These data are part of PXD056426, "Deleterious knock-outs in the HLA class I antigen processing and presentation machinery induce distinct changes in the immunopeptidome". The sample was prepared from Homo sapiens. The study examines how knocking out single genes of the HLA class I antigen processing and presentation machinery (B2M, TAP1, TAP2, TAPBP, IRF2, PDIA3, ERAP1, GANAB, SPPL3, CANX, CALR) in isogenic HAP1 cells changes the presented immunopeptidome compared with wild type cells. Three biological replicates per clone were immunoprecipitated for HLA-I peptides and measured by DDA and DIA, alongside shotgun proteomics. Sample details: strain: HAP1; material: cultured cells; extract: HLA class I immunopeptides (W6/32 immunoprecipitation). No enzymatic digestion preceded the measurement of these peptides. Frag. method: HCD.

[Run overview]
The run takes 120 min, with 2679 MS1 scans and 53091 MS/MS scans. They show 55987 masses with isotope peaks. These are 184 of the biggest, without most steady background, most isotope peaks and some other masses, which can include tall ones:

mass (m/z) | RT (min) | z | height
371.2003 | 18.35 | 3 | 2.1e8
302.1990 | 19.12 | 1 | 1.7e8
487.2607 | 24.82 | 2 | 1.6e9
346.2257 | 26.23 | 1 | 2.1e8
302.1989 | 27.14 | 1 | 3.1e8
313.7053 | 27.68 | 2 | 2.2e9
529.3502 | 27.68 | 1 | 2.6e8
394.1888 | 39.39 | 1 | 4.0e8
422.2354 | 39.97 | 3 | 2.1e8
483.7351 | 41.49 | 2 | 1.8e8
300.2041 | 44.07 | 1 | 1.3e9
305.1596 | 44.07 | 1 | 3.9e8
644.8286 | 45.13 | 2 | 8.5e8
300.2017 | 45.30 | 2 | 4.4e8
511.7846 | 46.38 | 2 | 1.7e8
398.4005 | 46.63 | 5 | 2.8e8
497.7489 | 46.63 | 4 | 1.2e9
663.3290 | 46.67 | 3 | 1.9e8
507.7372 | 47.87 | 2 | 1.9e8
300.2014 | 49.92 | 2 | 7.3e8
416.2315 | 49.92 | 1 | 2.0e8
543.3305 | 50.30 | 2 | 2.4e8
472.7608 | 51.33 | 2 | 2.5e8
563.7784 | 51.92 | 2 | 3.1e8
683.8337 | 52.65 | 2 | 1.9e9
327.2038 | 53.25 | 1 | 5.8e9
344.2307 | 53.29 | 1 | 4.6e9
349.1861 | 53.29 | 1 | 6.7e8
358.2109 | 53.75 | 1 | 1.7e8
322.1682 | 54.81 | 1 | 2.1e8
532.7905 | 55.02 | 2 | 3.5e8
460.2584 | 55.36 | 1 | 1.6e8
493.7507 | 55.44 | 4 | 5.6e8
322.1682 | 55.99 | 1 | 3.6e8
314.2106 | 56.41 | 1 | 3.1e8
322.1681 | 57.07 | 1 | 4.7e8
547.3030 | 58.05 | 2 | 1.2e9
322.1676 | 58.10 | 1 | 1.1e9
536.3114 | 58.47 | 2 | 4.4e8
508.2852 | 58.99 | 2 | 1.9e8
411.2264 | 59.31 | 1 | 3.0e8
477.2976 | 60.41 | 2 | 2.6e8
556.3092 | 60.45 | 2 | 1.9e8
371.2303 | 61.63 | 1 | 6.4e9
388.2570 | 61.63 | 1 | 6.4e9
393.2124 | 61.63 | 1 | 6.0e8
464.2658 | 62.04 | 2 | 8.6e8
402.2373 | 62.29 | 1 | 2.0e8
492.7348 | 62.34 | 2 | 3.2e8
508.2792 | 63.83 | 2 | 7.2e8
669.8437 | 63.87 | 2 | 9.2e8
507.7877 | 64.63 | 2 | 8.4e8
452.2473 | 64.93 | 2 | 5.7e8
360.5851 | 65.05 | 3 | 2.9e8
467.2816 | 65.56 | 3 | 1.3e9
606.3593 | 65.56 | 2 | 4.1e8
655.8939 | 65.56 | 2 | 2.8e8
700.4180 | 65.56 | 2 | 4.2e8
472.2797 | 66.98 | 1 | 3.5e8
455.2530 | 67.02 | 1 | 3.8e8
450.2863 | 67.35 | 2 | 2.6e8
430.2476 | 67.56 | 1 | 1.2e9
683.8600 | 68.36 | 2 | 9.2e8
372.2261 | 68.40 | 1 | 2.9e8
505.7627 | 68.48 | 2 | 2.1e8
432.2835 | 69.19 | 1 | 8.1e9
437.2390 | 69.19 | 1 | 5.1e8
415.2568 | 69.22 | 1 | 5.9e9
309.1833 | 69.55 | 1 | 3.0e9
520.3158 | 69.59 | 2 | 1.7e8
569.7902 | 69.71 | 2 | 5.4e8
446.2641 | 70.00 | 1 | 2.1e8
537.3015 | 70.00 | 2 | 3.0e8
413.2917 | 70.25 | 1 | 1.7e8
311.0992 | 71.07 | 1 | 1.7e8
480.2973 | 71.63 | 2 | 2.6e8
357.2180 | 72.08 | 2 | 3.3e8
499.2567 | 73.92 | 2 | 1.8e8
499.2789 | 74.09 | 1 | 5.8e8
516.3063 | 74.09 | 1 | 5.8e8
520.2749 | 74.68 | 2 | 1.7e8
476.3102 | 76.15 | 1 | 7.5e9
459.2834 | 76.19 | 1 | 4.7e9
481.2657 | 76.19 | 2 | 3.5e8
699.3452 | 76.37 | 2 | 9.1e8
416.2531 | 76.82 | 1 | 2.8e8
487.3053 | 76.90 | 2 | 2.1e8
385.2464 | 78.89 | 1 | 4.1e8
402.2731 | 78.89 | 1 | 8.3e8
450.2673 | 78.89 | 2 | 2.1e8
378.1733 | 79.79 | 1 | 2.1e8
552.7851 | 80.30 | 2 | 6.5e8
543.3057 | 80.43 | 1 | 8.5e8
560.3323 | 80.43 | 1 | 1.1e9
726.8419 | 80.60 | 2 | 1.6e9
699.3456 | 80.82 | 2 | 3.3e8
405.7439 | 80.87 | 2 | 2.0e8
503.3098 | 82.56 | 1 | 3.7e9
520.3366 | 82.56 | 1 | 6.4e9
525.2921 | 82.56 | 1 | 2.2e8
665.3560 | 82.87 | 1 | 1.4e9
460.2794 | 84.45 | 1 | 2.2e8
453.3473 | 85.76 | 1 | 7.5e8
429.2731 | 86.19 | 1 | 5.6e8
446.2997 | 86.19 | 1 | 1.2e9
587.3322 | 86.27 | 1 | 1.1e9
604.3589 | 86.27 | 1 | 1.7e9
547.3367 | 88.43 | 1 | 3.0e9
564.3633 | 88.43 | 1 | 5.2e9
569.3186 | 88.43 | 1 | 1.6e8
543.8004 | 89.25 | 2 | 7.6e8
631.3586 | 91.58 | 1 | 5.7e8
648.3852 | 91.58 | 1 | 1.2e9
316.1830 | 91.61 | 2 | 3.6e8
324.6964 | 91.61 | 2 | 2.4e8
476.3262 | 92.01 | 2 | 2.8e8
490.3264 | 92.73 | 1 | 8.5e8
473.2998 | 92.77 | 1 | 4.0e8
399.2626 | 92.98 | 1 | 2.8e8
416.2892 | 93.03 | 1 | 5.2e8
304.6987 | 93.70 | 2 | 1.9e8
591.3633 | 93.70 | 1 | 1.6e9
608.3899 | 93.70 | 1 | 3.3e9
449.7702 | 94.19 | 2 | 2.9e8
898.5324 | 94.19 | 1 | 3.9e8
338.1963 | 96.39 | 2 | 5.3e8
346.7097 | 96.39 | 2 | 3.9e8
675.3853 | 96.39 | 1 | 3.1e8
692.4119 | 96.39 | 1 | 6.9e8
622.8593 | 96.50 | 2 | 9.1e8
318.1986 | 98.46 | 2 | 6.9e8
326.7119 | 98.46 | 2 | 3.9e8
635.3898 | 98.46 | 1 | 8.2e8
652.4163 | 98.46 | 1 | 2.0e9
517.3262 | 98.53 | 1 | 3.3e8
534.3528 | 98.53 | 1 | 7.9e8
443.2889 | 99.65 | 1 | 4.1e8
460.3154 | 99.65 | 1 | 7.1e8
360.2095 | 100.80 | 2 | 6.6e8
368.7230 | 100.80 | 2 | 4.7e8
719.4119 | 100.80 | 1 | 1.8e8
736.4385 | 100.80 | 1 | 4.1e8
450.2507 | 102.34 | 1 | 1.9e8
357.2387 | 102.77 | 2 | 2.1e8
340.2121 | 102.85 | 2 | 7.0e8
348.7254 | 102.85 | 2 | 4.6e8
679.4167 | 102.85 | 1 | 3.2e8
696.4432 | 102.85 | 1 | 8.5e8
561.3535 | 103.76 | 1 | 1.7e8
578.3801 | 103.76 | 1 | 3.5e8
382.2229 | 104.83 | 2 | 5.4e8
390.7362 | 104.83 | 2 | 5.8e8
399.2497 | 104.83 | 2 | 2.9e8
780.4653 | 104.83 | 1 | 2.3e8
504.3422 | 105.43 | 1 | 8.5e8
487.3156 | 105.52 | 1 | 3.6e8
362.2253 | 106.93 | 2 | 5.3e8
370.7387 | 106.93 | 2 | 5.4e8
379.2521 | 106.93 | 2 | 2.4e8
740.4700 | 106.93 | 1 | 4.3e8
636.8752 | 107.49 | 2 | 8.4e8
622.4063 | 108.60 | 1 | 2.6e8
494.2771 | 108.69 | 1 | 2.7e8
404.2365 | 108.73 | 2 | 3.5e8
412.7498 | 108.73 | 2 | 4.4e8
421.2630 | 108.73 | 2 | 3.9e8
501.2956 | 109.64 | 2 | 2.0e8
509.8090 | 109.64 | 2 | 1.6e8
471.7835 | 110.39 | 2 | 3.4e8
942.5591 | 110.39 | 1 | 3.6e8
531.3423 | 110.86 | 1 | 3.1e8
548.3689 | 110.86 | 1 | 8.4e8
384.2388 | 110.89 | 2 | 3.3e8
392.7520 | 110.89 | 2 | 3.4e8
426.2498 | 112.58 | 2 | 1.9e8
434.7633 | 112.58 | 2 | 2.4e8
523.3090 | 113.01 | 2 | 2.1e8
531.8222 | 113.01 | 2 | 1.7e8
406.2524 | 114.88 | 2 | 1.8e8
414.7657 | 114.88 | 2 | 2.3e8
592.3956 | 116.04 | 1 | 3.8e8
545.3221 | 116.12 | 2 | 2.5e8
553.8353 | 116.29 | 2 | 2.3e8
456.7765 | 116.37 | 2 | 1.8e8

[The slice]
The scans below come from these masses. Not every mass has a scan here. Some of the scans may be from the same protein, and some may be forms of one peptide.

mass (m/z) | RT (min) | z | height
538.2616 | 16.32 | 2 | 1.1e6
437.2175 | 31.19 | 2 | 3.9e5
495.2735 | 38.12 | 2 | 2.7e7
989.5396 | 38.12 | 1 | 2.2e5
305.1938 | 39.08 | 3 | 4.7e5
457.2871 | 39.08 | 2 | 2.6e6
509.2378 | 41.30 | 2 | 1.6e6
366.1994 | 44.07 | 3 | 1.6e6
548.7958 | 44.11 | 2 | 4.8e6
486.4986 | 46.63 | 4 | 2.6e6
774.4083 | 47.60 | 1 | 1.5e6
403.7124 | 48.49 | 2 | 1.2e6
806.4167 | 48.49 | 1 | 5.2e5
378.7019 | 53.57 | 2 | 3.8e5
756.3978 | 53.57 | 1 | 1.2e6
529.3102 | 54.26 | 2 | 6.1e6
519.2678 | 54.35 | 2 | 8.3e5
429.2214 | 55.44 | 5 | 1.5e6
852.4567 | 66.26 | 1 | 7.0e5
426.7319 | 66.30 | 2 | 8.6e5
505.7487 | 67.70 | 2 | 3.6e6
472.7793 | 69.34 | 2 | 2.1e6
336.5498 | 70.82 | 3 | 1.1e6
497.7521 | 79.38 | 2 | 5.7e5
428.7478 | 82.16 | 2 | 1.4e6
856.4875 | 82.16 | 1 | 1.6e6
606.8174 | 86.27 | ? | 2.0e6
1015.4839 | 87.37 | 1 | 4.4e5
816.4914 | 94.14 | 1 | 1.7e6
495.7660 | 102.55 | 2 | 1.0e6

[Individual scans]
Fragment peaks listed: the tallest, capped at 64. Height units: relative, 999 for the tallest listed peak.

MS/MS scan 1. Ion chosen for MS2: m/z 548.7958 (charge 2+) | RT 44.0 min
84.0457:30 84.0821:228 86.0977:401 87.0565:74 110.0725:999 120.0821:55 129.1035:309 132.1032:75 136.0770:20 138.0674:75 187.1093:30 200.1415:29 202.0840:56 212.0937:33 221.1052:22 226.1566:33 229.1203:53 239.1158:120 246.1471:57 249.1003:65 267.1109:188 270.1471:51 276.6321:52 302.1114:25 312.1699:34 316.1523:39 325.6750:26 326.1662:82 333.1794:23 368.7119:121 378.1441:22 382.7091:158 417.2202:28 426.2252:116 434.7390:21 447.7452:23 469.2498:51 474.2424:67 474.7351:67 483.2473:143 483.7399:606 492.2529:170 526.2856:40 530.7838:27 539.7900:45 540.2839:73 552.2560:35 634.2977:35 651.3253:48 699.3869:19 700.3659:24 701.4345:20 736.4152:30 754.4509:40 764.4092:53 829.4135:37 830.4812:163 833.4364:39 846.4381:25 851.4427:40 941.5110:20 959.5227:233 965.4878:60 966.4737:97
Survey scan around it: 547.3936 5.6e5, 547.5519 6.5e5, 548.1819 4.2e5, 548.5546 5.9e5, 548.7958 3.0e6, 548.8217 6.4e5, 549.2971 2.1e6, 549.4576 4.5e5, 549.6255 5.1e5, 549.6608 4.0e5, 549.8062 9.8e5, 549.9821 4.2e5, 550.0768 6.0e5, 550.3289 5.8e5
Labelled peaks: 110.0725 [immonium H], 86.0977 [immonium L/I], 959.5227 [y8], 267.1109 [b2], 830.4812 [y7], 382.7091 [b6 2+], 483.2473 [b8 2+], 239.1158 [a2], 426.2252 [b7 2+], 326.1662 [b5 2+], 132.1032 [y1], 87.0565 [immonium N], 540.2839 [p-NH3 2+], 474.2424 [b8-H2O 2+], 474.7351 [b8-NH3 2+], 249.1003 [b2-H2O], 965.4878 [b8], 246.1471 [y2], 202.0840 [internal-SN], 764.4092 [b6], 229.1203 [y2-NH3], 276.6321 [b4 2+], 651.3253 [b5], 539.7900 [p-H2O 2+], 851.4427 [b7], 833.4364 [b7-H2O], 316.1523 [y3-NH3], 552.2560 [b4], 634.2977 [b5-NH3], 84.0457 [immonium E-H2O], 736.4152 [a6], 417.2202 [b7-H2O 2+], 333.1794 [y3], 378.1441 [b3-H2O], 701.4345 [y6], 941.5110 [y8-H2O]
Possible sequences:
1. HEERVISNL (prob. 99%)
Protein: Tuftelin-interacting protein 11 (TFIP11, Q9UBB9)

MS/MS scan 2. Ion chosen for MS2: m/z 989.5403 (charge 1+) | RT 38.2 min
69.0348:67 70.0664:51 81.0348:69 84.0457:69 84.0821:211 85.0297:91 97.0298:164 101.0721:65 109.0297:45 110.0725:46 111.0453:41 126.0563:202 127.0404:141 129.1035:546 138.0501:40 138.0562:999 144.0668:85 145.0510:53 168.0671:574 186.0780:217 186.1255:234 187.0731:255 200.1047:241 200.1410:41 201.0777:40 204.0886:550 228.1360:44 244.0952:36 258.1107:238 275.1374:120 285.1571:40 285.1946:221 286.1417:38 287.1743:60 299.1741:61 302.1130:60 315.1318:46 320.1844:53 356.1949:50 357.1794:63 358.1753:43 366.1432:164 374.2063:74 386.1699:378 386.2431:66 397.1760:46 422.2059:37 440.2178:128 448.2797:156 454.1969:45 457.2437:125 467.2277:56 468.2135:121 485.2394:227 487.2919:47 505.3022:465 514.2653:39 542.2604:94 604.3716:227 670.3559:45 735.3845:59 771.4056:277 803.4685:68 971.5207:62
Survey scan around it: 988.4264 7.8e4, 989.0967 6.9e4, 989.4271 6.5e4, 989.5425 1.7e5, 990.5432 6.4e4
Labelled peaks: 505.3022 [y5], 386.1699 [b4], 771.4056 [b8], 187.0731 [b2], 258.1107 [b3], 604.3716 [y6], 485.2394 [b5], 285.1946 [internal-VGK], 84.0821 [immonium K-NH3], 448.2797 [y4], 457.2437 [a5], 468.2135 [b5-NH3], 542.2604 [b6], 374.2063 [internal-GKTS], 84.0457 [immonium E-H2O], 803.4685 [y8], 386.2431 [internal-VGKT], 101.0721 [immonium Q], 971.5207 [p-H2O], 299.1741 [internal-AQV], 287.1743 [internal-GKT], 467.2277 [b5-H2O], 320.1844 [y3], 356.1949 [internal-AQVG], 487.2919 [y5-H2O], 670.3559 [b7], 358.1753 [a4], 285.1571 [internal-QVG], 514.2653 [a6]
Possible sequences:
1. GEAQVGKTSL (prob. 99%)
Protein: Mitochondrial Rho GTPase 2 (RHOT2, Q8IXI1)

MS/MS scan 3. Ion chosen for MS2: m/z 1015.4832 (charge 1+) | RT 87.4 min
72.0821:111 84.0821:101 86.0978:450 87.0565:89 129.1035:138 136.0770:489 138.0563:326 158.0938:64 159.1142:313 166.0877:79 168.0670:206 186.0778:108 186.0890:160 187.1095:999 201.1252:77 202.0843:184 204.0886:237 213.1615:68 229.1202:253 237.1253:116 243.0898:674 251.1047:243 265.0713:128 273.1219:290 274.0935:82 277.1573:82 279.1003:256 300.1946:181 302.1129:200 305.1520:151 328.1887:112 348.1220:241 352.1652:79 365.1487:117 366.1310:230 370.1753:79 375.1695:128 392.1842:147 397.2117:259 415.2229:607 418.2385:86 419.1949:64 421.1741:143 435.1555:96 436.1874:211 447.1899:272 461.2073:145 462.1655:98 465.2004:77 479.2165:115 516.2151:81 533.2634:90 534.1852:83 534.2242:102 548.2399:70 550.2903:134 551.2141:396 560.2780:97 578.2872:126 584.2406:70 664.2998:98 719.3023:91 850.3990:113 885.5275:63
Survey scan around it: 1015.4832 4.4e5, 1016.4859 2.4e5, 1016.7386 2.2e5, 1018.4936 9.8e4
Labelled peaks: 187.1095 [b2], 415.2229 [b4], 136.0770 [immonium Y], 86.0978 [immonium L/I], 159.1142 [a2], 273.1219 [internal-SNA], 397.2117 [b4-H2O], 348.1220 [internal-DYS-H2O], 366.1310 [internal-DYS], 436.1874 [internal-YSNA], 300.1946 [b3], 392.1842 [internal-IDY], 421.1741 [y4-NH3], 550.2903 [a5], 578.2872 [b5], 365.1487 [internal-YSN], 237.1253 [y2], 479.2165 [internal-IDYS], 850.3990 [b8], 328.1887 [internal-VID], 72.0821 [immonium V], 560.2780 [b5-H2O], 87.0565 [immonium N], 166.0877 [y1], 584.2406 [y5-NH3]
Possible sequences:
1. SVIDYSNAF (prob. 99%)
Protein: Retrotransposon-derived protein PEG10 (PEG10, Q86TG7)

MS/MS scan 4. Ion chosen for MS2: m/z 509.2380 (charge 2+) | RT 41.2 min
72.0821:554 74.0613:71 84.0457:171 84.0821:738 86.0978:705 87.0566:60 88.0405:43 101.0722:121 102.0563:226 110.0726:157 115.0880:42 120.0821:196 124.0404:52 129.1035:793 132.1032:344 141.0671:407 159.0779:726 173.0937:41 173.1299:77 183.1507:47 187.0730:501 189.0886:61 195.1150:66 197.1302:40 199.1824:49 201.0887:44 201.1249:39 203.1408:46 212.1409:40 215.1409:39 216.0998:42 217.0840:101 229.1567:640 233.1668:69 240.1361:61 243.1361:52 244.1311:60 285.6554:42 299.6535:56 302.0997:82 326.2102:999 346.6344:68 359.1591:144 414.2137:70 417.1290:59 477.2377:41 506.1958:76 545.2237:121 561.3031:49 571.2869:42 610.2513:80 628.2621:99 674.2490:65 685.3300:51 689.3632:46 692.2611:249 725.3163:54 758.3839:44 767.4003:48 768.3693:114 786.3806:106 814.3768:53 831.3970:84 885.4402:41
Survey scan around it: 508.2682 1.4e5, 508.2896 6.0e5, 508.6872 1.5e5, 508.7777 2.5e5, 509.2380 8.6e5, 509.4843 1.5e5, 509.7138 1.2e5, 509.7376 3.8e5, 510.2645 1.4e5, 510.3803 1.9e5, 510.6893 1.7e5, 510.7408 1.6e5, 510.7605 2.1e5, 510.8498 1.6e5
Labelled peaks: 326.2102 [y3], 84.0821 [immonium K-NH3], 159.0779 [a2], 86.0978 [immonium L/I], 229.1567 [y2], 187.0730 [b2], 132.1032 [y1], 692.2611 [b6], 102.0563 [immonium E], 84.0457 [immonium E-H2O], 359.1591 [internal-DDK], 545.2237 [b5], 628.2621 [b6-CH4SO], 831.3970 [y7], 302.0997 [b3], 506.1958 [internal-DDKM[+15.9949]], 346.6344 [b6 2+], 195.1150 [internal-PP], 674.2490 [b6-H2O], 244.1311 [internal-DK], 417.1290 [b4], 725.3163 [b7-CH4SO], 814.3768 [y7-NH3], 767.4003 [y7-CH4SO], 88.0405 [immonium D], 477.2377 [p-CH4SO 2+]
Possible sequences:
1. GEDDKM[+15.9949]PPL (prob. 99%)
Protein: Centrosome-associated protein 350 (CEP350, Q5VT06)

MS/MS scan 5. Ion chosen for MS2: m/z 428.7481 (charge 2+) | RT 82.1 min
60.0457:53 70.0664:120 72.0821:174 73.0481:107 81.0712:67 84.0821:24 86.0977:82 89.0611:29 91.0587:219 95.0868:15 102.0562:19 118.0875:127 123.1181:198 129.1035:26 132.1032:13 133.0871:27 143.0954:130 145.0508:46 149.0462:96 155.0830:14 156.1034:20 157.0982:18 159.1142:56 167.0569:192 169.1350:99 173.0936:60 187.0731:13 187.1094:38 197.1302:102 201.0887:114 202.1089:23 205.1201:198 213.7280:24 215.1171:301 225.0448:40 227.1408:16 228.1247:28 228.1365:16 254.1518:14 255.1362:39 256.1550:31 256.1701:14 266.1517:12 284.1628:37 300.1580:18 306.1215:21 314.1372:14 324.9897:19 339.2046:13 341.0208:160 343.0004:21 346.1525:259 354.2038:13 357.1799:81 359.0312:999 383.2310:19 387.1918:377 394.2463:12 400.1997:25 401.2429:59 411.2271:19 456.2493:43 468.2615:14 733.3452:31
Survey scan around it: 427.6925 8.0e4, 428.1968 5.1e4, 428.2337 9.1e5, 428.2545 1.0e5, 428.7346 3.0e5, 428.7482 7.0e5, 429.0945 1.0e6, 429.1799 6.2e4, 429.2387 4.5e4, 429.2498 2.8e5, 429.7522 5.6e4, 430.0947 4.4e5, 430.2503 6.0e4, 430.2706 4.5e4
Labelled peaks: 205.1201 [y2], 72.0821 [immonium V], 118.0875 [y1], 70.0664 [immonium P], 201.0887 [b2], 357.1799 [b4], 173.0936 [a2], 401.2429 [y4], 60.0457 [immonium S], 456.2493 [b5], 187.1094 [y2-H2O], 102.0562 [immonium E], 383.2310 [y4-H2O], 300.1580 [b3]
Possible sequences:
1. AEVGVPVSV (prob. 98%)
Protein: PAN2-PAN3 deadenylation complex catalytic subunit PAN2 (PAN2, Q504Q3)

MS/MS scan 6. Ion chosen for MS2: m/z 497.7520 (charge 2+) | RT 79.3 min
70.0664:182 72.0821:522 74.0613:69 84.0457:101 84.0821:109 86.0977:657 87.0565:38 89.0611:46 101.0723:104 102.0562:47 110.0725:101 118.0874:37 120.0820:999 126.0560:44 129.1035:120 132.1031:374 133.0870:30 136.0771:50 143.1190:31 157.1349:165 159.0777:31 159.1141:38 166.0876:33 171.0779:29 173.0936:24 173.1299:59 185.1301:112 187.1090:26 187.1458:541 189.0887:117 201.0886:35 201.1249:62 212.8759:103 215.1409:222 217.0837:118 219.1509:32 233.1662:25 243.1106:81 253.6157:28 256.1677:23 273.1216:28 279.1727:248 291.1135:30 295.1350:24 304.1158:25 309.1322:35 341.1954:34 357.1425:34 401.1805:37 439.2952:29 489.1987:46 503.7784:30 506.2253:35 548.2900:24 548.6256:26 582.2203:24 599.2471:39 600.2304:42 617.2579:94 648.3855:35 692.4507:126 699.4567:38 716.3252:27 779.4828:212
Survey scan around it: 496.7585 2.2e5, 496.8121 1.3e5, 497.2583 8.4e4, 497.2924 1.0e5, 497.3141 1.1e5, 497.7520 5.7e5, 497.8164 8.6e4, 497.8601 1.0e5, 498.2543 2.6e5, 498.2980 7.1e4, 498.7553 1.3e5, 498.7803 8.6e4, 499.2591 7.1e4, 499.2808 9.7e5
Labelled peaks: 120.0820 [immonium F], 86.0977 [immonium L/I], 72.0821 [immonium V], 132.1031 [y1], 279.1727 [y2], 217.0837 [b2], 189.0887 [a2], 101.0723 [immonium Q], 84.0457 [immonium E-H2O], 617.2579 [b6], 243.1106 [internal-NQ], 102.0562 [immonium E], 489.1987 [b5], 600.2304 [b6-NH3], 599.2471 [b6-H2O], 87.0565 [immonium N], 401.1805 [internal-SANQ], 357.1425 [b4-H2O], 159.0777 [internal-SA], 273.1216 [internal-SAN], 716.3252 [b7], 304.1158 [b3]
Possible sequences:
1. SESANQVFL (prob. 99%)
Protein: Ribosomal protein S6 kinase beta-1 (RPS6KB1, P23443)

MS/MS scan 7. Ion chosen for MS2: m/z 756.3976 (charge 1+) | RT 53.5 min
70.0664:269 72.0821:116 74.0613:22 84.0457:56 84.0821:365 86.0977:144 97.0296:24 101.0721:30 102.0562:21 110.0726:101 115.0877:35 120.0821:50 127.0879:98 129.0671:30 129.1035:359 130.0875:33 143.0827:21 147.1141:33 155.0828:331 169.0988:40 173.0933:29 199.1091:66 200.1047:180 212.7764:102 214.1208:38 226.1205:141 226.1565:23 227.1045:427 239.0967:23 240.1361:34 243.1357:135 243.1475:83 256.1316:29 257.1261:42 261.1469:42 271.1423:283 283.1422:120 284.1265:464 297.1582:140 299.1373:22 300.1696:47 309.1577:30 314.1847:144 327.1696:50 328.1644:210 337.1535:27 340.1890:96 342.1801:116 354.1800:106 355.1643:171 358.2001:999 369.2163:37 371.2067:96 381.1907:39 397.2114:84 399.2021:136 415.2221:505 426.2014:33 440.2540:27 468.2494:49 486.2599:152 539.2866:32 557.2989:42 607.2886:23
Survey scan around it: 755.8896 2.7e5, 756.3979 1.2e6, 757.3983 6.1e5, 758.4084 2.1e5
Labelled peaks: 358.2001 [y3], 415.2221 [y4], 284.1265 [internal-GPE], 227.1045 [internal-PE], 155.0828 [internal-GP], 271.1423 [b4], 70.0664 [immonium P], 200.1047 [b3], 355.1643 [internal-AGPE], 486.2599 [y5], 86.0977 [immonium L/I], 314.1847 [a5], 226.1205 [internal-AGP], 297.1582 [internal-AAGP], 399.2021 [b6], 243.1357 [y2-H2O], 342.1801 [b5], 127.0879 [internal-GP-CO], 371.2067 [a6], 340.1890 [y3-H2O], 397.2114 [y4-H2O], 243.1475 [a4], 199.1091 [internal-PE-CO], 84.0457 [immonium E-H2O], 468.2494 [y5-H2O], 557.2989 [y6], 261.1469 [y2], 381.1907 [b6-H2O], 214.1208 [internal-AAA], 115.0877 [internal-AA-CO], 539.2866 [y6-H2O], 129.0671 [b2], 101.0721 [a2], 607.2886 [b8-H2O], 143.0827 [internal-AA], 102.0562 [immonium E]
Possible sequences:
1. GAAAAGPEL (prob. 99%)
Protein: Spectrin beta chain, non-erythrocytic 2 (SPTBN2, O15020)

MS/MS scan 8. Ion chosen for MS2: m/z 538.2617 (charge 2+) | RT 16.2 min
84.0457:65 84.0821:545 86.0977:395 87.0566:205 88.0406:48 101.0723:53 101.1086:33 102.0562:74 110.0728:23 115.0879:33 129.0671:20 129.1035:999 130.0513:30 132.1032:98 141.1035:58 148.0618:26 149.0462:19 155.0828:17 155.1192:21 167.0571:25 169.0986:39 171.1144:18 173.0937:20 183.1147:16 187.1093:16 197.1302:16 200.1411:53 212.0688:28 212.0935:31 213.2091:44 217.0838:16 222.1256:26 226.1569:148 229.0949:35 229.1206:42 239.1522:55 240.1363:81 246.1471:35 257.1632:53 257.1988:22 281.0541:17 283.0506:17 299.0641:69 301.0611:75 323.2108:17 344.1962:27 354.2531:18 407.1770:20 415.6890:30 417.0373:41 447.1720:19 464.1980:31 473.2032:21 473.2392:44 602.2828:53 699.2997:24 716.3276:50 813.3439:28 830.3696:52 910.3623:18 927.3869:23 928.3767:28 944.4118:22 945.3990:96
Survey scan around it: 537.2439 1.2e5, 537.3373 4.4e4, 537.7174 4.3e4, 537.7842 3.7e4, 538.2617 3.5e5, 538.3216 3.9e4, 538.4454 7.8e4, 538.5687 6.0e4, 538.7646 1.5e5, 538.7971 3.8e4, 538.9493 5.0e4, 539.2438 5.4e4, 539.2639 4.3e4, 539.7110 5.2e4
Labelled peaks: 84.0821 [immonium K-NH3], 86.0977 [immonium L/I], 87.0566 [immonium N], 132.1032 [y1], 240.1363 [b2-NH3], 102.0562 [immonium E], 84.0457 [immonium E-H2O], 239.1522 [b2-H2O], 602.2828 [b5], 257.1632 [b2], 101.0723 [immonium Q], 830.3696 [b7], 716.3276 [b6], 473.2392 [b4], 229.1206 [y2-NH3], 246.1471 [y2], 101.1086 [a1], 464.1980 [b8-NH3 2+], 415.6890 [b7 2+], 813.3439 [b7-NH3], 344.1962 [b3], 699.2997 [b6-NH3], 927.3869 [b8-NH3], 944.4118 [b8], 407.1770 [b7-NH3 2+]
Possible sequences:
1. KQSEENNNL (prob. 99%)
Protein: Retrotransposon-derived protein PEG10 (PEG10, Q86TG7)

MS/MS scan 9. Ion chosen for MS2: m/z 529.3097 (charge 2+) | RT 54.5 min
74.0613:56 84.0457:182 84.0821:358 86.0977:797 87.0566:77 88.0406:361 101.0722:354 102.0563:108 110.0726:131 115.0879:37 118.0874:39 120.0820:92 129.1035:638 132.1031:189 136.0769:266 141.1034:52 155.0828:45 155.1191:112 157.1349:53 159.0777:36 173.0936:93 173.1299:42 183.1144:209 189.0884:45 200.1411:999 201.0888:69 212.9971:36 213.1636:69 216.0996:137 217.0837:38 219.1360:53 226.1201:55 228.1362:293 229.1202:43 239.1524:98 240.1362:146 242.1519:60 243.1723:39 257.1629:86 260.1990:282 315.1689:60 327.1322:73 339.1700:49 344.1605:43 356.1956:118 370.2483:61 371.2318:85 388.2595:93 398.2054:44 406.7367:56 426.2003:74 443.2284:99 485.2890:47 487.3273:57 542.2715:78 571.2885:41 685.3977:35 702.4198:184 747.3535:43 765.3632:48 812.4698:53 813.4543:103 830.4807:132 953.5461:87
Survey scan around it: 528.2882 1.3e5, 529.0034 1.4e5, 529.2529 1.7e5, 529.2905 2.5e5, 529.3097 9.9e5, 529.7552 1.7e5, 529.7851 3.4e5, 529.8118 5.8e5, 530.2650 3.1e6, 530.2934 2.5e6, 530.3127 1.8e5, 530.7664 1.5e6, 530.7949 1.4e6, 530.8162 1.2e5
Labelled peaks: 200.1411 [a2], 86.0977 [immonium L/I], 84.0821 [immonium K-NH3], 101.0722 [immonium Q], 228.1362 [b2], 260.1990 [y2], 132.1031 [y1], 702.4198 [y6], 84.0457 [immonium Q-NH3], 216.0996 [internal-QS], 830.4807 [y7], 356.1956 [b3], 813.4543 [y7-NH3], 443.2284 [b4], 388.2595 [y3], 257.1629 [internal-QK], 371.2318 [y3-NH3], 87.0566 [a1], 426.2003 [b4-NH3], 370.2483 [y3-H2O], 242.1519 [internal-LQ], 315.1689 [internal-SQV], 487.3273 [y4], 406.7367 [y7-H2O 2+], 812.4698 [y7-H2O], 339.1700 [b3-NH3], 344.1605 [internal-QSQ], 571.2885 [b5], 243.1723 [y2-NH3], 685.3977 [y6-NH3]
Possible sequences:
1. NLQSQVQKL (prob. 99%)
Protein: Retrotransposon-derived protein PEG10 (PEG10, Q86TG7)

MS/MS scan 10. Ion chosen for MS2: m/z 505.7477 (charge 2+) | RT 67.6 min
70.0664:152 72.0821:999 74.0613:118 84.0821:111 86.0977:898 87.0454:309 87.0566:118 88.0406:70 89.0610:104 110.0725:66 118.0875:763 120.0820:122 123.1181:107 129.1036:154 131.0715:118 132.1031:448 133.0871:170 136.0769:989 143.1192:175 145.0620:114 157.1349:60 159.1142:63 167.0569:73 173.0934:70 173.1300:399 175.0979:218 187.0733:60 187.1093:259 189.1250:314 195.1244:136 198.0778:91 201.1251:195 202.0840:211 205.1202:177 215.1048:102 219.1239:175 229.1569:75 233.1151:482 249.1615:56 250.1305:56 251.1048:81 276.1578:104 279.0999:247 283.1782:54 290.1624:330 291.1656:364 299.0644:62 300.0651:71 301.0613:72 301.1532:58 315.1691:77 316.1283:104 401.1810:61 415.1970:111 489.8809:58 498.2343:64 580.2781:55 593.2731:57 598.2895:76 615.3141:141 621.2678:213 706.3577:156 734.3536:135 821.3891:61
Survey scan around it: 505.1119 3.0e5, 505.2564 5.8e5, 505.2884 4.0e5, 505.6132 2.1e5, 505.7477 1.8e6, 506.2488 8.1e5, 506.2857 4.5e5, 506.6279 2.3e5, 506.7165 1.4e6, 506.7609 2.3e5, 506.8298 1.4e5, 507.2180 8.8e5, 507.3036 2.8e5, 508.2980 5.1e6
Labelled peaks: 72.0821 [immonium V], 136.0769 [immonium Y], 86.0977 [immonium L/I], 118.0875 [y1], 233.1151 [y2], 173.1300 [a2], 279.0999 [internal-YD], 202.0840 [internal-NS], 201.1251 [b2], 615.3141 [b6], 87.0566 [immonium N], 415.1970 [internal-NSNV], 316.1283 [internal-NSN], 215.1048 [y2-H2O], 251.1048 [internal-YD-CO], 315.1691 [b3], 598.2895 [b6-NH3], 88.0406 [immonium D], 498.2343 [b5-H2O], 301.1532 [internal-SNV]
Possible sequences:
1. SLNSNVYDV (prob. 99%)
Protein: Deubiquitinating protein VCPIP1 (VCPIP1, Q96JH7)

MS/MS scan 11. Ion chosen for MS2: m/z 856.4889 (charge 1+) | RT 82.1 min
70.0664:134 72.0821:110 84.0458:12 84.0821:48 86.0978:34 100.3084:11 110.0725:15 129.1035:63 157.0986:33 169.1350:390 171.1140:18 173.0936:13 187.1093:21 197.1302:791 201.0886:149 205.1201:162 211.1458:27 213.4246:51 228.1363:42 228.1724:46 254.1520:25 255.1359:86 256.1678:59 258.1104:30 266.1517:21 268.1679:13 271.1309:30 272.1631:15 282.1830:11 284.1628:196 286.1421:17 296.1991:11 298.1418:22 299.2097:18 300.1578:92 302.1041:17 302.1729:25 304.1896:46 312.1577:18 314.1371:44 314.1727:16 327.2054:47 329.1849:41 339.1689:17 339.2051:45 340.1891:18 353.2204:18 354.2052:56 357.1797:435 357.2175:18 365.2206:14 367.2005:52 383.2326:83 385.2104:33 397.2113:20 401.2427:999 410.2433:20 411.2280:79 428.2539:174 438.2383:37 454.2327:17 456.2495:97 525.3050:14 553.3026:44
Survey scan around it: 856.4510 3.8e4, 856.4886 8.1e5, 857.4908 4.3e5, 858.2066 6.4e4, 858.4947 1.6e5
Same neutral mass as scan 5, in a different charge state and at about the same time. Shared peaks include that scan's b2, b3, b4, b5, y2 and y4.
Labelled peaks: 401.2427 [y4], 197.1302 [internal-VP], 357.1797 [b4], 169.1350 [internal-VP-CO], 284.1628 [internal-PVS], 428.2539 [a5], 205.1201 [y2], 201.0886 [b2], 70.0664 [immonium P], 72.0821 [immonium V], 456.2495 [b5], 300.1578 [b3], 383.2326 [y4-H2O], 129.1035 [internal-VG-CO], 256.1678 [internal-VGV], 304.1896 [y3], 553.3026 [b6], 329.1849 [a4], 438.2383 [b5-H2O], 385.2104 [internal-EVGV], 157.0986 [internal-VG], 254.1520 [internal-GVP], 266.1517 [internal-PVS-H2O], 187.1093 [y2-H2O], 353.2204 [internal-VGVP], 286.1421 [internal-EVG], 339.1689 [b4-H2O], 272.1631 [a3], 525.3050 [a6], 173.0936 [a2], 84.0458 [immonium E-H2O], 296.1991 [internal-VPV]
Possible sequences:
1. AEVGVPVSV (prob. 98%)
Protein: PAN2-PAN3 deadenylation complex catalytic subunit PAN2 (PAN2, Q504Q3)

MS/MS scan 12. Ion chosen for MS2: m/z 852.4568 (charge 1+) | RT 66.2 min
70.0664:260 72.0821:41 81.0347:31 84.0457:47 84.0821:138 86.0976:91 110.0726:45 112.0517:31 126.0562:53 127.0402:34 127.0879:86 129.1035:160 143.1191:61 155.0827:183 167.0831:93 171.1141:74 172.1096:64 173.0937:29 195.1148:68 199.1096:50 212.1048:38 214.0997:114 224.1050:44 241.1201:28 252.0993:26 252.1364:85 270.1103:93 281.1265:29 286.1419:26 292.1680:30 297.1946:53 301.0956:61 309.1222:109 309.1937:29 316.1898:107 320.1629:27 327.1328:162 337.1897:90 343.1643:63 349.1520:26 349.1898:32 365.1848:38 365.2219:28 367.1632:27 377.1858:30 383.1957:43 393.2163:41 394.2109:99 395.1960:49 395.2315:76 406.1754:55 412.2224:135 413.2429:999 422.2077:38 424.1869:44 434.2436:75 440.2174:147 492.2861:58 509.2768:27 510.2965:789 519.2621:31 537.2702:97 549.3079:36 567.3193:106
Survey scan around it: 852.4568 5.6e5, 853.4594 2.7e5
Labelled peaks: 413.2429 [y4], 510.2965 [y5], 70.0664 [immonium P], 155.0827 [internal-GP], 440.2174 [b5], 412.2224 [a5], 316.1898 [y3], 567.3193 [y6], 537.2702 [b6], 270.1103 [internal-DGP], 86.0976 [immonium L/I], 127.0879 [internal-GP-CO], 252.1364 [internal-GPP], 395.2315 [y4-H2O], 171.1141 [b2], 195.1148 [internal-PP], 343.1643 [b4], 143.1191 [a2], 492.2861 [y5-H2O], 199.1096 [internal-PT], 383.1957 [internal-LDGP], 393.2163 [internal-PPPT], 72.0821 [immonium V], 422.2077 [b5-H2O], 549.3079 [y6-H2O], 349.1898 [internal-GPPP], 519.2621 [b6-H2O], 292.1680 [internal-PPP], 509.2768 [a6], 367.1632 [internal-DGPP], 286.1419 [b3]
Possible sequences:
1. GLDGPPPTV (prob. 99%)
Protein: Tumor necrosis factor alpha-induced protein 2 (TNFAIP2, Q03169)

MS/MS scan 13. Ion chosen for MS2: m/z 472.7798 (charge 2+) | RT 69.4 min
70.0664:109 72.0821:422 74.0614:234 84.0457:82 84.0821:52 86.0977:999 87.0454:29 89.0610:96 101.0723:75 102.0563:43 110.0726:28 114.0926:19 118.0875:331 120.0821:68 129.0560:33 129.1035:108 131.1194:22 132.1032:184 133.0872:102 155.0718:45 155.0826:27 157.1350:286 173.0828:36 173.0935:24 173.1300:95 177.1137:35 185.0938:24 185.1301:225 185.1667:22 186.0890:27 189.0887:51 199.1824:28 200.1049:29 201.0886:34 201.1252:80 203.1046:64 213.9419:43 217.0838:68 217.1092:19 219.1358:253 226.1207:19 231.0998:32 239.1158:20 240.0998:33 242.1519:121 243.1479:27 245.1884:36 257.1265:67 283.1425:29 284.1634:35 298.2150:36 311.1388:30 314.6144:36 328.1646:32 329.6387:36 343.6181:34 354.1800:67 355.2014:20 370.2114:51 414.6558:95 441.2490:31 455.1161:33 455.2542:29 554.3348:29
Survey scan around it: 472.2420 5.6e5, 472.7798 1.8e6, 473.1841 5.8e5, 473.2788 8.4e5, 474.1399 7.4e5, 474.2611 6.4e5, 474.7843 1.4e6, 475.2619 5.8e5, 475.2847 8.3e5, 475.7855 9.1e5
Labelled peaks: 86.0977 [immonium L/I], 72.0821 [immonium V], 118.0875 [y1], 157.1350 [a2], 219.1358 [y2], 74.0614 [immonium T], 185.1301 [b2], 242.1519 [internal-IQ], 84.0457 [immonium Q-NH3], 201.1252 [y2-H2O], 101.0723 [immonium Q], 257.1265 [internal-QQ], 203.1046 [internal-TT], 370.2114 [internal-IQQ], 298.2150 [b3], 328.1646 [internal-QQA], 441.2490 [internal-IQQA], 200.1049 [internal-QA], 554.3348 [b5], 155.0826 [internal-AT-H2O], 173.0935 [internal-AT], 185.0938 [internal-TT-H2O]
Possible sequences:
1. ALIQQATTV (prob. 80%)
2. anything else (prob. 20%)
Protein: Large ribosomal subunit protein uL6 (RPL9, P32969), if the peptide is right

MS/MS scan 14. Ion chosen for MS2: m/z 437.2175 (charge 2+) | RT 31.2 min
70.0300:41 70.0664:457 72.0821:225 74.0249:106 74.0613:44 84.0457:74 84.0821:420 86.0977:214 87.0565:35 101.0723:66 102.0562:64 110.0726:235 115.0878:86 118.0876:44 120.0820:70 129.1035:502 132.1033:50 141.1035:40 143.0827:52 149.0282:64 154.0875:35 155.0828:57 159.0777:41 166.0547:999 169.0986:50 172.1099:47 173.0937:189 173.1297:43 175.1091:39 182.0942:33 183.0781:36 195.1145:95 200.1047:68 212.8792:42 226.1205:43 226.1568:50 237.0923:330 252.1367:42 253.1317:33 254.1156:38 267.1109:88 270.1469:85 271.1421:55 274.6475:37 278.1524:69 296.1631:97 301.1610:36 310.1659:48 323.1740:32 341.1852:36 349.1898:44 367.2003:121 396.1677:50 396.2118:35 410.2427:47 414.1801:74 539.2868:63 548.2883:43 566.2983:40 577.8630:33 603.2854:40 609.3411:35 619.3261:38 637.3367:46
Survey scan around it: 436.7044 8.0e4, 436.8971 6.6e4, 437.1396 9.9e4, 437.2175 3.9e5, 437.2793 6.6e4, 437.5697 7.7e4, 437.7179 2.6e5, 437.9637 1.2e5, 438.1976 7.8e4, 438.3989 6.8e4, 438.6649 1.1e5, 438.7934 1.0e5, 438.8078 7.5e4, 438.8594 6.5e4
Labelled peaks: 166.0547 [y1], 70.0664 [immonium P], 237.0923 [y2], 173.0937 [y2-CH4SO], 367.2003 [internal-APPT], 296.1631 [internal-PPT], 270.1469 [internal-PTA], 84.0457 [immonium Q-NH3], 278.1524 [internal-PPT-H2O], 200.1047 [b2], 101.0723 [a1], 102.0562 [y1-CH4SO], 539.2868 [y6-CH4SO], 271.1421 [b3], 172.1099 [a2], 637.3367 [b7], 74.0613 [immonium T], 548.2883 [b6-H2O], 252.1367 [internal-PTA-H2O], 603.2854 [y6], 566.2983 [b6], 619.3261 [b7-H2O], 254.1156 [b3-NH3], 341.1852 [internal-PTAA], 183.0781 [b2-NH3], 609.3411 [a7], 182.0942 [b2-H2O], 253.1317 [b3-H2O]
Possible sequences:
1. QAAPPTAAM[+15.9949] (prob. 90%)
Protein: Homeobox protein Nkx-2.1 (NKX2-1, P43699)

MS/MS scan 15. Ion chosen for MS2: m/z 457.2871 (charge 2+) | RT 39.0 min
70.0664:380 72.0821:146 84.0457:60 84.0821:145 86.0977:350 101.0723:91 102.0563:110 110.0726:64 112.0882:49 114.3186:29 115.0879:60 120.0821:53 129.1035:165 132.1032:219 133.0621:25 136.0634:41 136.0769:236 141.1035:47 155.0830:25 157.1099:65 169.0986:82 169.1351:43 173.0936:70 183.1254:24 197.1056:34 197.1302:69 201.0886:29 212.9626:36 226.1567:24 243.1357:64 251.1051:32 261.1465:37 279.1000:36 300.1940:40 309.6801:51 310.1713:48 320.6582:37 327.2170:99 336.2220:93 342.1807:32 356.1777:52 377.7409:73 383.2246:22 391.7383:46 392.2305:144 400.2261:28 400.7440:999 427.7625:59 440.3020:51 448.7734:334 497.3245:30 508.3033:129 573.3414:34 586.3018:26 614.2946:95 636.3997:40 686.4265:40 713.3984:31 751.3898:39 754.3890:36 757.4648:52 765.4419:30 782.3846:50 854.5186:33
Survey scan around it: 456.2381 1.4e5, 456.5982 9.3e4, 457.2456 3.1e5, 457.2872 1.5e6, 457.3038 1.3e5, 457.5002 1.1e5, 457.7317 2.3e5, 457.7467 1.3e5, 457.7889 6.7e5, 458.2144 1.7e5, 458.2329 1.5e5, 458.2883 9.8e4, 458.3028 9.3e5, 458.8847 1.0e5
Labelled peaks: 86.0977 [immonium L/I], 448.7734 [p-NH3 2+], 132.1032 [y1], 72.0821 [immonium V], 102.0563 [immonium E], 327.2170 [b6 2+], 243.1357 [y2-H2O], 84.0457 [immonium E-H2O], 757.4648 [y7], 440.3020 [b4], 112.0882 [immonium R-NH3], 391.7383 [b7 2+], 636.3997 [b6-NH3], 686.4265 [y6], 261.1465 [y2], 573.3414 [y5], 765.4419 [b7-NH3], 497.3245 [b5], 400.2261 [y3-NH3], 383.2246 [b7-NH3 2+]
Possible sequences:
1. RALVGREL (prob. 98%)
Protein: Deubiquitinating protein VCPIP1 (VCPIP1, Q96JH7)

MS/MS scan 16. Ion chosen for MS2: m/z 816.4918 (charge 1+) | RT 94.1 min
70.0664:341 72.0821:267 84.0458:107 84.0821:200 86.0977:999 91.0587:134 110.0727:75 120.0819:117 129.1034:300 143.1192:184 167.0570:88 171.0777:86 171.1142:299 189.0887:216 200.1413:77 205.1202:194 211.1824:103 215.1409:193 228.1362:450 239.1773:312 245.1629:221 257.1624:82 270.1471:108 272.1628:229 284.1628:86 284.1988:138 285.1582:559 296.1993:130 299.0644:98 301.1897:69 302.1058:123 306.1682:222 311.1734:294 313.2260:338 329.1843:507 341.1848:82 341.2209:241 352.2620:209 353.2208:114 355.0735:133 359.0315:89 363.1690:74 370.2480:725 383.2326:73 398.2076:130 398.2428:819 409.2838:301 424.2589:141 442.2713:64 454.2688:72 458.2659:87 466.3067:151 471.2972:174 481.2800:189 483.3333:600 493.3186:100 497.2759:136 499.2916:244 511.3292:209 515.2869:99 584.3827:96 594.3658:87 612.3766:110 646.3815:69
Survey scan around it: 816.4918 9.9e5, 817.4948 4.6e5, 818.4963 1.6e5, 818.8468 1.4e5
Labelled peaks: 86.0977 [immonium L/I], 398.2428 [b5], 370.2480 [a5], 483.3333 [a6], 329.1843 [internal-GGLT], 228.1362 [internal-IGG], 313.2260 [a4], 171.1142 [b2], 72.0821 [immonium V], 341.2209 [b4], 272.1628 [internal-GLT], 306.1682 [y3], 511.3292 [b6], 205.1202 [y2], 143.1192 [a2], 284.1988 [b3], 612.3766 [b7], 493.3186 [b6-H2O], 515.2869 [y6-H2O], 584.3827 [a7], 594.3658 [b7-H2O], 458.2659 [y5-H2O], 646.3815 [y7]
Possible sequences:
1. GIIGGLTSV (prob. 98%)
Protein: Intermembrane lipid transfer protein VPS13D (VPS13D, Q5THJ4)

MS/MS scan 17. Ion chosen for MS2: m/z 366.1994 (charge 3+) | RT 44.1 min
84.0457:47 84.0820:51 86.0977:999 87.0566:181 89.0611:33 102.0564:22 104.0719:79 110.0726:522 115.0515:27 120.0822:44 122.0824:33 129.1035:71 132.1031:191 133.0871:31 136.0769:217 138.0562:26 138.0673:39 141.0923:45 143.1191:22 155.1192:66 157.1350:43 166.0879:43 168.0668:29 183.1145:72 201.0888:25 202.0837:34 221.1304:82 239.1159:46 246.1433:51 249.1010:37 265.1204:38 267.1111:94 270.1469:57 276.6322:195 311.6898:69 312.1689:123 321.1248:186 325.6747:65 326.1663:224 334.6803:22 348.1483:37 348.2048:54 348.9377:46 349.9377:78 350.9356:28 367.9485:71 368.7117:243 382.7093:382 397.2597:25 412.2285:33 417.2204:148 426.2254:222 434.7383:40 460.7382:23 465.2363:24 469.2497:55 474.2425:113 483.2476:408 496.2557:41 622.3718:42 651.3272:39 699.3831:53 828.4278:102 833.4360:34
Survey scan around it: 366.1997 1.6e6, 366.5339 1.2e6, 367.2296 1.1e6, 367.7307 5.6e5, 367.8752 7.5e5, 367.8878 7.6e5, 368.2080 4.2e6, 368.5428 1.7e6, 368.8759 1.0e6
The same neutral mass as scan 1, in a different charge state and at about the same time. The peaks in common include that scan's b2, b4 2+, b5, b5 2+, b6 2+, b7 2+, b8 2+ and y1.
Labelled peaks: 86.0977 [immonium L/I], 110.0726 [immonium H], 483.2476 [b8 2+], 382.7093 [b6 2+], 326.1663 [b5 2+], 426.2254 [b7 2+], 276.6322 [b4 2+], 132.1031 [y1], 87.0566 [immonium N], 417.2204 [b7-H2O 2+], 474.2425 [b8-H2O 2+], 267.1111 [b2], 84.0457 [immonium E-H2O], 239.1159 [a2], 651.3272 [b5], 249.1010 [b2-H2O], 833.4360 [b7-H2O], 202.0837 [internal-SN], 102.0564 [immonium E]
Possible sequences:
1. HEERVISNL (prob. 99%)
Protein: Tuftelin-interacting protein 11 (TFIP11, Q9UBB9)

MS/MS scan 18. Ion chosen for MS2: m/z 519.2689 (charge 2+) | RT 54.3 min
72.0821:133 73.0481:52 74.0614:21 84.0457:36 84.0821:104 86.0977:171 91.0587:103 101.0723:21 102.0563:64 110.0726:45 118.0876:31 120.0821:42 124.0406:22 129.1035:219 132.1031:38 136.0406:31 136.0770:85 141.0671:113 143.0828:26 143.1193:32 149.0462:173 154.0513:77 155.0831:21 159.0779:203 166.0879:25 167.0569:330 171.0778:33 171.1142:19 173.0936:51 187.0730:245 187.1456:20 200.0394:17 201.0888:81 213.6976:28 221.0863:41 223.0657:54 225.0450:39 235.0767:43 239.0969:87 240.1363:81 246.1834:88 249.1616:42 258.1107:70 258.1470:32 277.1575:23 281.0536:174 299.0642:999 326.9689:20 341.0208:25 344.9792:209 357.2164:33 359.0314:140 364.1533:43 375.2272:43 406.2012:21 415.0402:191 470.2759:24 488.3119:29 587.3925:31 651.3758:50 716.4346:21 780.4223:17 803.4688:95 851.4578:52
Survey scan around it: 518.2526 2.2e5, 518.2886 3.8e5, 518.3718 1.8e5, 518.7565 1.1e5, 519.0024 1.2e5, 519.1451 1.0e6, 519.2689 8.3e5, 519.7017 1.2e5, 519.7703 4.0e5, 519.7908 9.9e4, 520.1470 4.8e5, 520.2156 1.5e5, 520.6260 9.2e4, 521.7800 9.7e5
Labelled peaks: 187.0730 [b2], 159.0779 [a2], 86.0977 [immonium L/I], 72.0821 [immonium V], 84.0821 [immonium K-NH3], 246.1834 [y2], 136.0770 [immonium Y], 258.1107 [b3], 102.0563 [immonium E], 851.4578 [y7], 651.3758 [y5], 364.1533 [internal-AEY], 375.2272 [y3], 84.0457 [immonium E-H2O], 357.2164 [y3-H2O], 118.0876 [y1], 488.3119 [y4], 406.2012 [internal-EYI], 780.4223 [y6]
Possible sequences:
1. GEAEYIEKV (prob. 99%)
Protein: Laminin subunit beta-1 (LAMB1, P07942)

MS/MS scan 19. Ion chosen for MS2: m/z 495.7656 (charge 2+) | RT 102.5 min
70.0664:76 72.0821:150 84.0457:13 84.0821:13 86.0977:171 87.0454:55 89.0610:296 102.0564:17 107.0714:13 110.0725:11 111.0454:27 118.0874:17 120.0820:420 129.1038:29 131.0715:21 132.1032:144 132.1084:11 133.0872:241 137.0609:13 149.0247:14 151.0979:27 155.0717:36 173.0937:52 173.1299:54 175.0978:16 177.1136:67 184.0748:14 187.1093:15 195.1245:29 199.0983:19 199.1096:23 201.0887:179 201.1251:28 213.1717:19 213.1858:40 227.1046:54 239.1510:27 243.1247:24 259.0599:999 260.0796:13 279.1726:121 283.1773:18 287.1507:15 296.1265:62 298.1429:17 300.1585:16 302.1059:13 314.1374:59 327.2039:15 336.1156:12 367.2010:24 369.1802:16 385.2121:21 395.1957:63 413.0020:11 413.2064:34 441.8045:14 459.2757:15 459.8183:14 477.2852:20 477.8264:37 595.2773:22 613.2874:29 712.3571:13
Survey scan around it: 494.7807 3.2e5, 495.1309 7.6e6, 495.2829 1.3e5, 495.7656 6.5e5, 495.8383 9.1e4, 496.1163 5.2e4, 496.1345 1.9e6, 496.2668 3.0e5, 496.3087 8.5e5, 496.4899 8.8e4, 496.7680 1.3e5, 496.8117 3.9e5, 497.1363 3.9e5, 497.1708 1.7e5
Labelled peaks: 120.0820 [immonium F], 201.0887 [b2], 86.0977 [immonium L/I], 72.0821 [immonium V], 132.1032 [y1], 279.1726 [y2], 70.0664 [immonium P], 296.1265 [internal-PES-H2O], 314.1374 [internal-PES], 173.0937 [a2], 413.2064 [internal-VPES], 613.2874 [b6], 595.2773 [b6-H2O], 102.0564 [immonium E], 300.1585 [b3], 712.3571 [b7], 84.0457 [immonium E-H2O]
Possible sequences:
1. AEVPESVFL (prob. 95%)
Protein: Tumor necrosis factor alpha-induced protein 2 (TNFAIP2, Q03169)

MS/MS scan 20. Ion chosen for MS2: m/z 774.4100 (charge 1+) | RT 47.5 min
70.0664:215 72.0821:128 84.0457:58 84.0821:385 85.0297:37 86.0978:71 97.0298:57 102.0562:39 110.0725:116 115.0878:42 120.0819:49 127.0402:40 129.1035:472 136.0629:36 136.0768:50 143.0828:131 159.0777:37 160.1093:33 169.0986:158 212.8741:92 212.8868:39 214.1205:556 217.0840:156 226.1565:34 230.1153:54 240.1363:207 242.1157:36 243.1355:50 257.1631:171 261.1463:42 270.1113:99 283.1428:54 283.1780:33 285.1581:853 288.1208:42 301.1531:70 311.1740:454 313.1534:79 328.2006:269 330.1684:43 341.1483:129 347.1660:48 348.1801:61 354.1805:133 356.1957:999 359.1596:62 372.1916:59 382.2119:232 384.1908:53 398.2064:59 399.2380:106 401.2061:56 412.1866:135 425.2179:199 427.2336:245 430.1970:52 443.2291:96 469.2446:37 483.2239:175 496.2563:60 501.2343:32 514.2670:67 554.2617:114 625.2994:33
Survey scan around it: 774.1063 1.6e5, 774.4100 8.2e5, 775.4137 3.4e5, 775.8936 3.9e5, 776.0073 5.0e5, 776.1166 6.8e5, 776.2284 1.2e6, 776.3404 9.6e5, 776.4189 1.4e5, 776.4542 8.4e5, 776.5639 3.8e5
Labelled peaks: 356.1957 [b5], 285.1581 [b4], 214.1205 [b3], 328.2006 [a5], 427.2336 [b6], 257.1631 [a4], 143.0828 [b2], 399.2380 [a6], 270.1113 [internal-ASE-H2O], 86.0978 [immonium L/I], 301.1531 [internal-AAAS], 514.2670 [b7], 359.1596 [internal-AASE], 348.1801 [y3], 496.2563 [b7-H2O], 84.0457 [immonium E-H2O], 401.2061 [y4-H2O], 230.1153 [internal-AAS], 243.1355 [y2-H2O], 330.1684 [y3-H2O], 115.0878 [a2], 288.1208 [internal-ASE], 261.1463 [y2], 102.0562 [immonium E], 625.2994 [b8-H2O]
Possible sequences:
1. AAAAAASEL (prob. 90%)
2. AASAAAAEL (prob. 5%)
Protein: THAP domain-containing protein 11 (THAP11, Q96EK4)

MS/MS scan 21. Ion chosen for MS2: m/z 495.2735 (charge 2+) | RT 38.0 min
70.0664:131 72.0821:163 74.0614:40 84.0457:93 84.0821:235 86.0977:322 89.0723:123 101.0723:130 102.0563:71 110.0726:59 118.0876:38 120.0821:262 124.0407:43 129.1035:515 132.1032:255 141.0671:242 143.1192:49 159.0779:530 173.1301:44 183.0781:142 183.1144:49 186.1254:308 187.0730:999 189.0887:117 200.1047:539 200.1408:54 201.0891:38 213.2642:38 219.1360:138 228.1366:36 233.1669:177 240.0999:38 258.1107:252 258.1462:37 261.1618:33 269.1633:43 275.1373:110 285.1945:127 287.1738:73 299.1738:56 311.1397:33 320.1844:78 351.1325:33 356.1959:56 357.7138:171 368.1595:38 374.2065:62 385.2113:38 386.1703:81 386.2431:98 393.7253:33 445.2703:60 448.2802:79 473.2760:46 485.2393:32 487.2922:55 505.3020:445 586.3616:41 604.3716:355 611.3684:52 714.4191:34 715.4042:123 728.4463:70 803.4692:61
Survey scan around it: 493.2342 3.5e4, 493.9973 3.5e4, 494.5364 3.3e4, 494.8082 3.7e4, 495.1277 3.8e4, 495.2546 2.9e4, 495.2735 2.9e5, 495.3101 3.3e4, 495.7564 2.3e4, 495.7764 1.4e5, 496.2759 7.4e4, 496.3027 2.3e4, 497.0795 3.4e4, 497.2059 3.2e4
Same neutral mass as scan 2, at another charge and at about the same time. Shared peaks include scan 2's b3, b4, b5, y3, y4, y5, y6 and y8.
Labelled peaks: 187.0730 [b2], 200.1047 [internal-AQ], 159.0779 [a2], 505.3020 [y5], 604.3716 [y6], 86.0977 [immonium L/I], 186.1254 [internal-GK], 132.1032 [y1], 258.1107 [b3], 84.0821 [immonium K-NH3], 357.7138 [y7-H2O 2+], 72.0821 [immonium V], 183.0781 [internal-EA-H2O], 219.1360 [y2], 101.0723 [immonium Q], 285.1945 [internal-VGK], 715.4042 [y7-NH3], 189.0887 [internal-TS], 386.2431 [internal-VGKT], 84.0457 [immonium E-H2O], 386.1703 [b4], 448.2802 [y4], 320.1844 [y3], 287.1738 [internal-GKT], 102.0563 [immonium E], 374.2065 [internal-GKTS], 803.4692 [y8], 299.1738 [internal-AQV], 356.1959 [internal-AQVG], 487.2922 [y5-H2O], 200.1408 [internal-QV-CO], 269.1633 [internal-GKT-H2O], 586.3616 [y6-H2O], 74.0614 [immonium T], 368.1595 [b4-H2O], 240.0999 [b3-H2O], 201.0891 [internal-EA], 228.1366 [internal-QV], 714.4191 [y7-H2O], 393.7253 [y8-NH3 2+], 485.2393 [b5]
Possible sequences:
1. GEAQVGKTSL (prob. 99%)
Protein: Mitochondrial Rho GTPase 2 (RHOT2, Q8IXI1)

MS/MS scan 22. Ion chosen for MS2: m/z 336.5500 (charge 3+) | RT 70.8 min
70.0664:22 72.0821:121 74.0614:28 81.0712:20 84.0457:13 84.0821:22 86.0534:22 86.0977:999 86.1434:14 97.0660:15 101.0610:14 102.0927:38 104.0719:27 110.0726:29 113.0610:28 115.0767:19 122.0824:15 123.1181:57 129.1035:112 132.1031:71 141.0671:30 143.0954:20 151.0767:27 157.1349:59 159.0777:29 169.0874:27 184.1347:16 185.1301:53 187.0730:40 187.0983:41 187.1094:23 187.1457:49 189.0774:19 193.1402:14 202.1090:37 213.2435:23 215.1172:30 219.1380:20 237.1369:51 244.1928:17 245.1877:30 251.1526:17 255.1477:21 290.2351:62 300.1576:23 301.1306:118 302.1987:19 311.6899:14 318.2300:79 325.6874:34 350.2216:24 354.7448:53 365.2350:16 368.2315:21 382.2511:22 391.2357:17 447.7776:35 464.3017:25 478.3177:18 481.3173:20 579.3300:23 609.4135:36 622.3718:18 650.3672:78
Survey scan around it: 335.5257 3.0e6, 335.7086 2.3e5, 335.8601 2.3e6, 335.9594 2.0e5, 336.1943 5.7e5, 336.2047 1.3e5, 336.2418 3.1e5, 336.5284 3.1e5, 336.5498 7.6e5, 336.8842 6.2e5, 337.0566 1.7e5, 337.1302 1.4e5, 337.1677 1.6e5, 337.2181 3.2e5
Labelled peaks: 86.0977 [immonium L/I], 72.0821 [immonium V], 132.1031 [y1], 157.1349 [a2], 354.7448 [y6 2+], 185.1301 [b2], 237.1369 [internal-VH], 187.0730 [internal-AD], 609.4135 [y5], 447.7776 [y8 2+], 245.1877 [y2], 159.0777 [internal-AD-CO], 110.0726 [immonium H], 464.3017 [internal-VKVH], 350.2216 [internal-VHI], 300.1576 [b3], 382.2511 [y3], 84.0821 [immonium K-NH3], 481.3173 [y4], 478.3177 [internal-KVHI], 251.1526 [internal-HI], 365.2350 [internal-KVH]
Possible sequences:
1. LADVKVHIL (prob. 99%)
Protein: RNA-binding protein PNO1 (PNO1, Q9NRX1)

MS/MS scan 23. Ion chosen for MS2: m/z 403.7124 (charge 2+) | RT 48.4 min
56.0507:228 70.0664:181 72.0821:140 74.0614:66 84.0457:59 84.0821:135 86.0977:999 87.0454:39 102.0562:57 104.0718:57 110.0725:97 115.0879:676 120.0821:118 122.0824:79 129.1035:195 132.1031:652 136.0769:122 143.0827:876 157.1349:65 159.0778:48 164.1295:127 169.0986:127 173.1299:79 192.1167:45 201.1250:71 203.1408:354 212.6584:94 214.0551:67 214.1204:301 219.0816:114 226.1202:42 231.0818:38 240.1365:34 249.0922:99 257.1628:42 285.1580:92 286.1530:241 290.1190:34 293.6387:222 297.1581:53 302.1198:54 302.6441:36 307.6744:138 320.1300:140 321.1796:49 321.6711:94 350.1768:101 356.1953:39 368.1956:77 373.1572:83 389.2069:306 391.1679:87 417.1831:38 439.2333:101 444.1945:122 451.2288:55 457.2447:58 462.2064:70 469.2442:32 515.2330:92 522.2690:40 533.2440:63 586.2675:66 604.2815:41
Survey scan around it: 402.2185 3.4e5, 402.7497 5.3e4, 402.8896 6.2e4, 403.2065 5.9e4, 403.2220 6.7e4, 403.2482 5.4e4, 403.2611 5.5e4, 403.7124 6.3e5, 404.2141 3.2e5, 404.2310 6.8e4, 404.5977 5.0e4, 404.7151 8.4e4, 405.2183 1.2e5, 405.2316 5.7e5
Labelled peaks: 86.0977 [immonium L/I], 143.0827 [b2], 115.0879 [a2], 132.1031 [y1], 203.1408 [y2], 214.1204 [b3], 320.1300 [internal-ATM[+15.9949]], 219.0816 [internal-M[+15.9949]A], 350.1768 [y3], 439.2333 [b6-H2O], 249.0922 [internal-TM[+15.9949]], 285.1580 [b4], 391.1679 [internal-AATM[+15.9949]], 74.0614 [immonium T], 586.2675 [b7-H2O], 457.2447 [b6], 451.2288 [y4], 302.1198 [internal-ATM[+15.9949]-H2O], 257.1628 [a4], 604.2815 [b7], 522.2690 [y5], 356.1953 [b5], 231.0818 [internal-TM[+15.9949]-H2O]
Possible sequences:
1. AAAAATM[+15.9949]AL (prob. 99%)
Protein: Inner centromere protein (INCENP, Q9NQS7)

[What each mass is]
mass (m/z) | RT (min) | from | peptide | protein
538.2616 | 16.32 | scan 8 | KQSEENNNL | PEG10
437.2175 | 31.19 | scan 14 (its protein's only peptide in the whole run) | QAAPPTAAM[+15.9949] | NKX2-1 (rests on one peptide)
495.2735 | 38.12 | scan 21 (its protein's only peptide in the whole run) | GEAQVGKTSL | RHOT2 (rests on one peptide)
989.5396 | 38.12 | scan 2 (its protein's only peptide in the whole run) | GEAQVGKTSL | RHOT2 (rests on one peptide)
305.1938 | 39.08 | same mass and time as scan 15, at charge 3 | RALVGREL | VCPIP1
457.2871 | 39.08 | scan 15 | RALVGREL | VCPIP1
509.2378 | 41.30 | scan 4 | GEDDKM[+15.9949]PPL | CEP350
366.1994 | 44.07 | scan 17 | HEERVISNL | TFIP11
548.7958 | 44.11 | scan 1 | HEERVISNL | TFIP11
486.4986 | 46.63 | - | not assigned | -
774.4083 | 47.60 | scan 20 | AAAAAASEL | THAP11
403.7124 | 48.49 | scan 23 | AAAAATM[+15.9949]AL | INCENP
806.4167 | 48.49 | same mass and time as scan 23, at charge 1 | AAAAATM[+15.9949]AL | INCENP
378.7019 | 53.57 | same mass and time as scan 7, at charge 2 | GAAAAGPEL | SPTBN2
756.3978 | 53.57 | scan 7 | GAAAAGPEL | SPTBN2
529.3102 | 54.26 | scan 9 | NLQSQVQKL | PEG10
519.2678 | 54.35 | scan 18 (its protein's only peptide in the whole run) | GEAEYIEKV | LAMB1 (rests on one peptide)
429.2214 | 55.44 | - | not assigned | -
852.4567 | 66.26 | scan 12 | GLDGPPPTV | TNFAIP2
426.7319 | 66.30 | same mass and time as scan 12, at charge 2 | GLDGPPPTV | TNFAIP2
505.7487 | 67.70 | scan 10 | SLNSNVYDV | VCPIP1
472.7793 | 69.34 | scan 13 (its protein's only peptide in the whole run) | ALIQQATTV (uncertain) | RPL9, if the peptide is right (rests on one peptide)
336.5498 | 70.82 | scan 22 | LADVKVHIL | PNO1
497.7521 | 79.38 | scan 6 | SESANQVFL | RPS6KB1
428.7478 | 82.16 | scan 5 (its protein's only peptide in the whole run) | AEVGVPVSV | PAN2 (rests on one peptide)
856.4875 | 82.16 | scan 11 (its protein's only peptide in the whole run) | AEVGVPVSV | PAN2 (rests on one peptide)
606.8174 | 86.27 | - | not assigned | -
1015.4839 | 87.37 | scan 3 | SVIDYSNAF | PEG10
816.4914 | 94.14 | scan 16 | GIIGGLTSV | VPS13D
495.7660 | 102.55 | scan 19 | AEVPESVFL | TNFAIP2

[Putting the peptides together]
- Scans 3, 8 and 9: 3 peptides of Retrotransposon-derived protein PEG10 (PEG10, Q86TG7). These scans cover residues 22-37 and 180-188 of its 708 residues.
- Scans 10 and 15: 2 peptides of Deubiquitinating protein VCPIP1 (VCPIP1, Q96JH7). These scans cover residues 226-233 and 617-625 of its 1222 residues.
- Scans 12 and 19: 2 peptides of Tumor necrosis factor alpha-induced protein 2 (TNFAIP2, Q03169). These scans cover residues 71-79 and 210-218 of its 654 residues.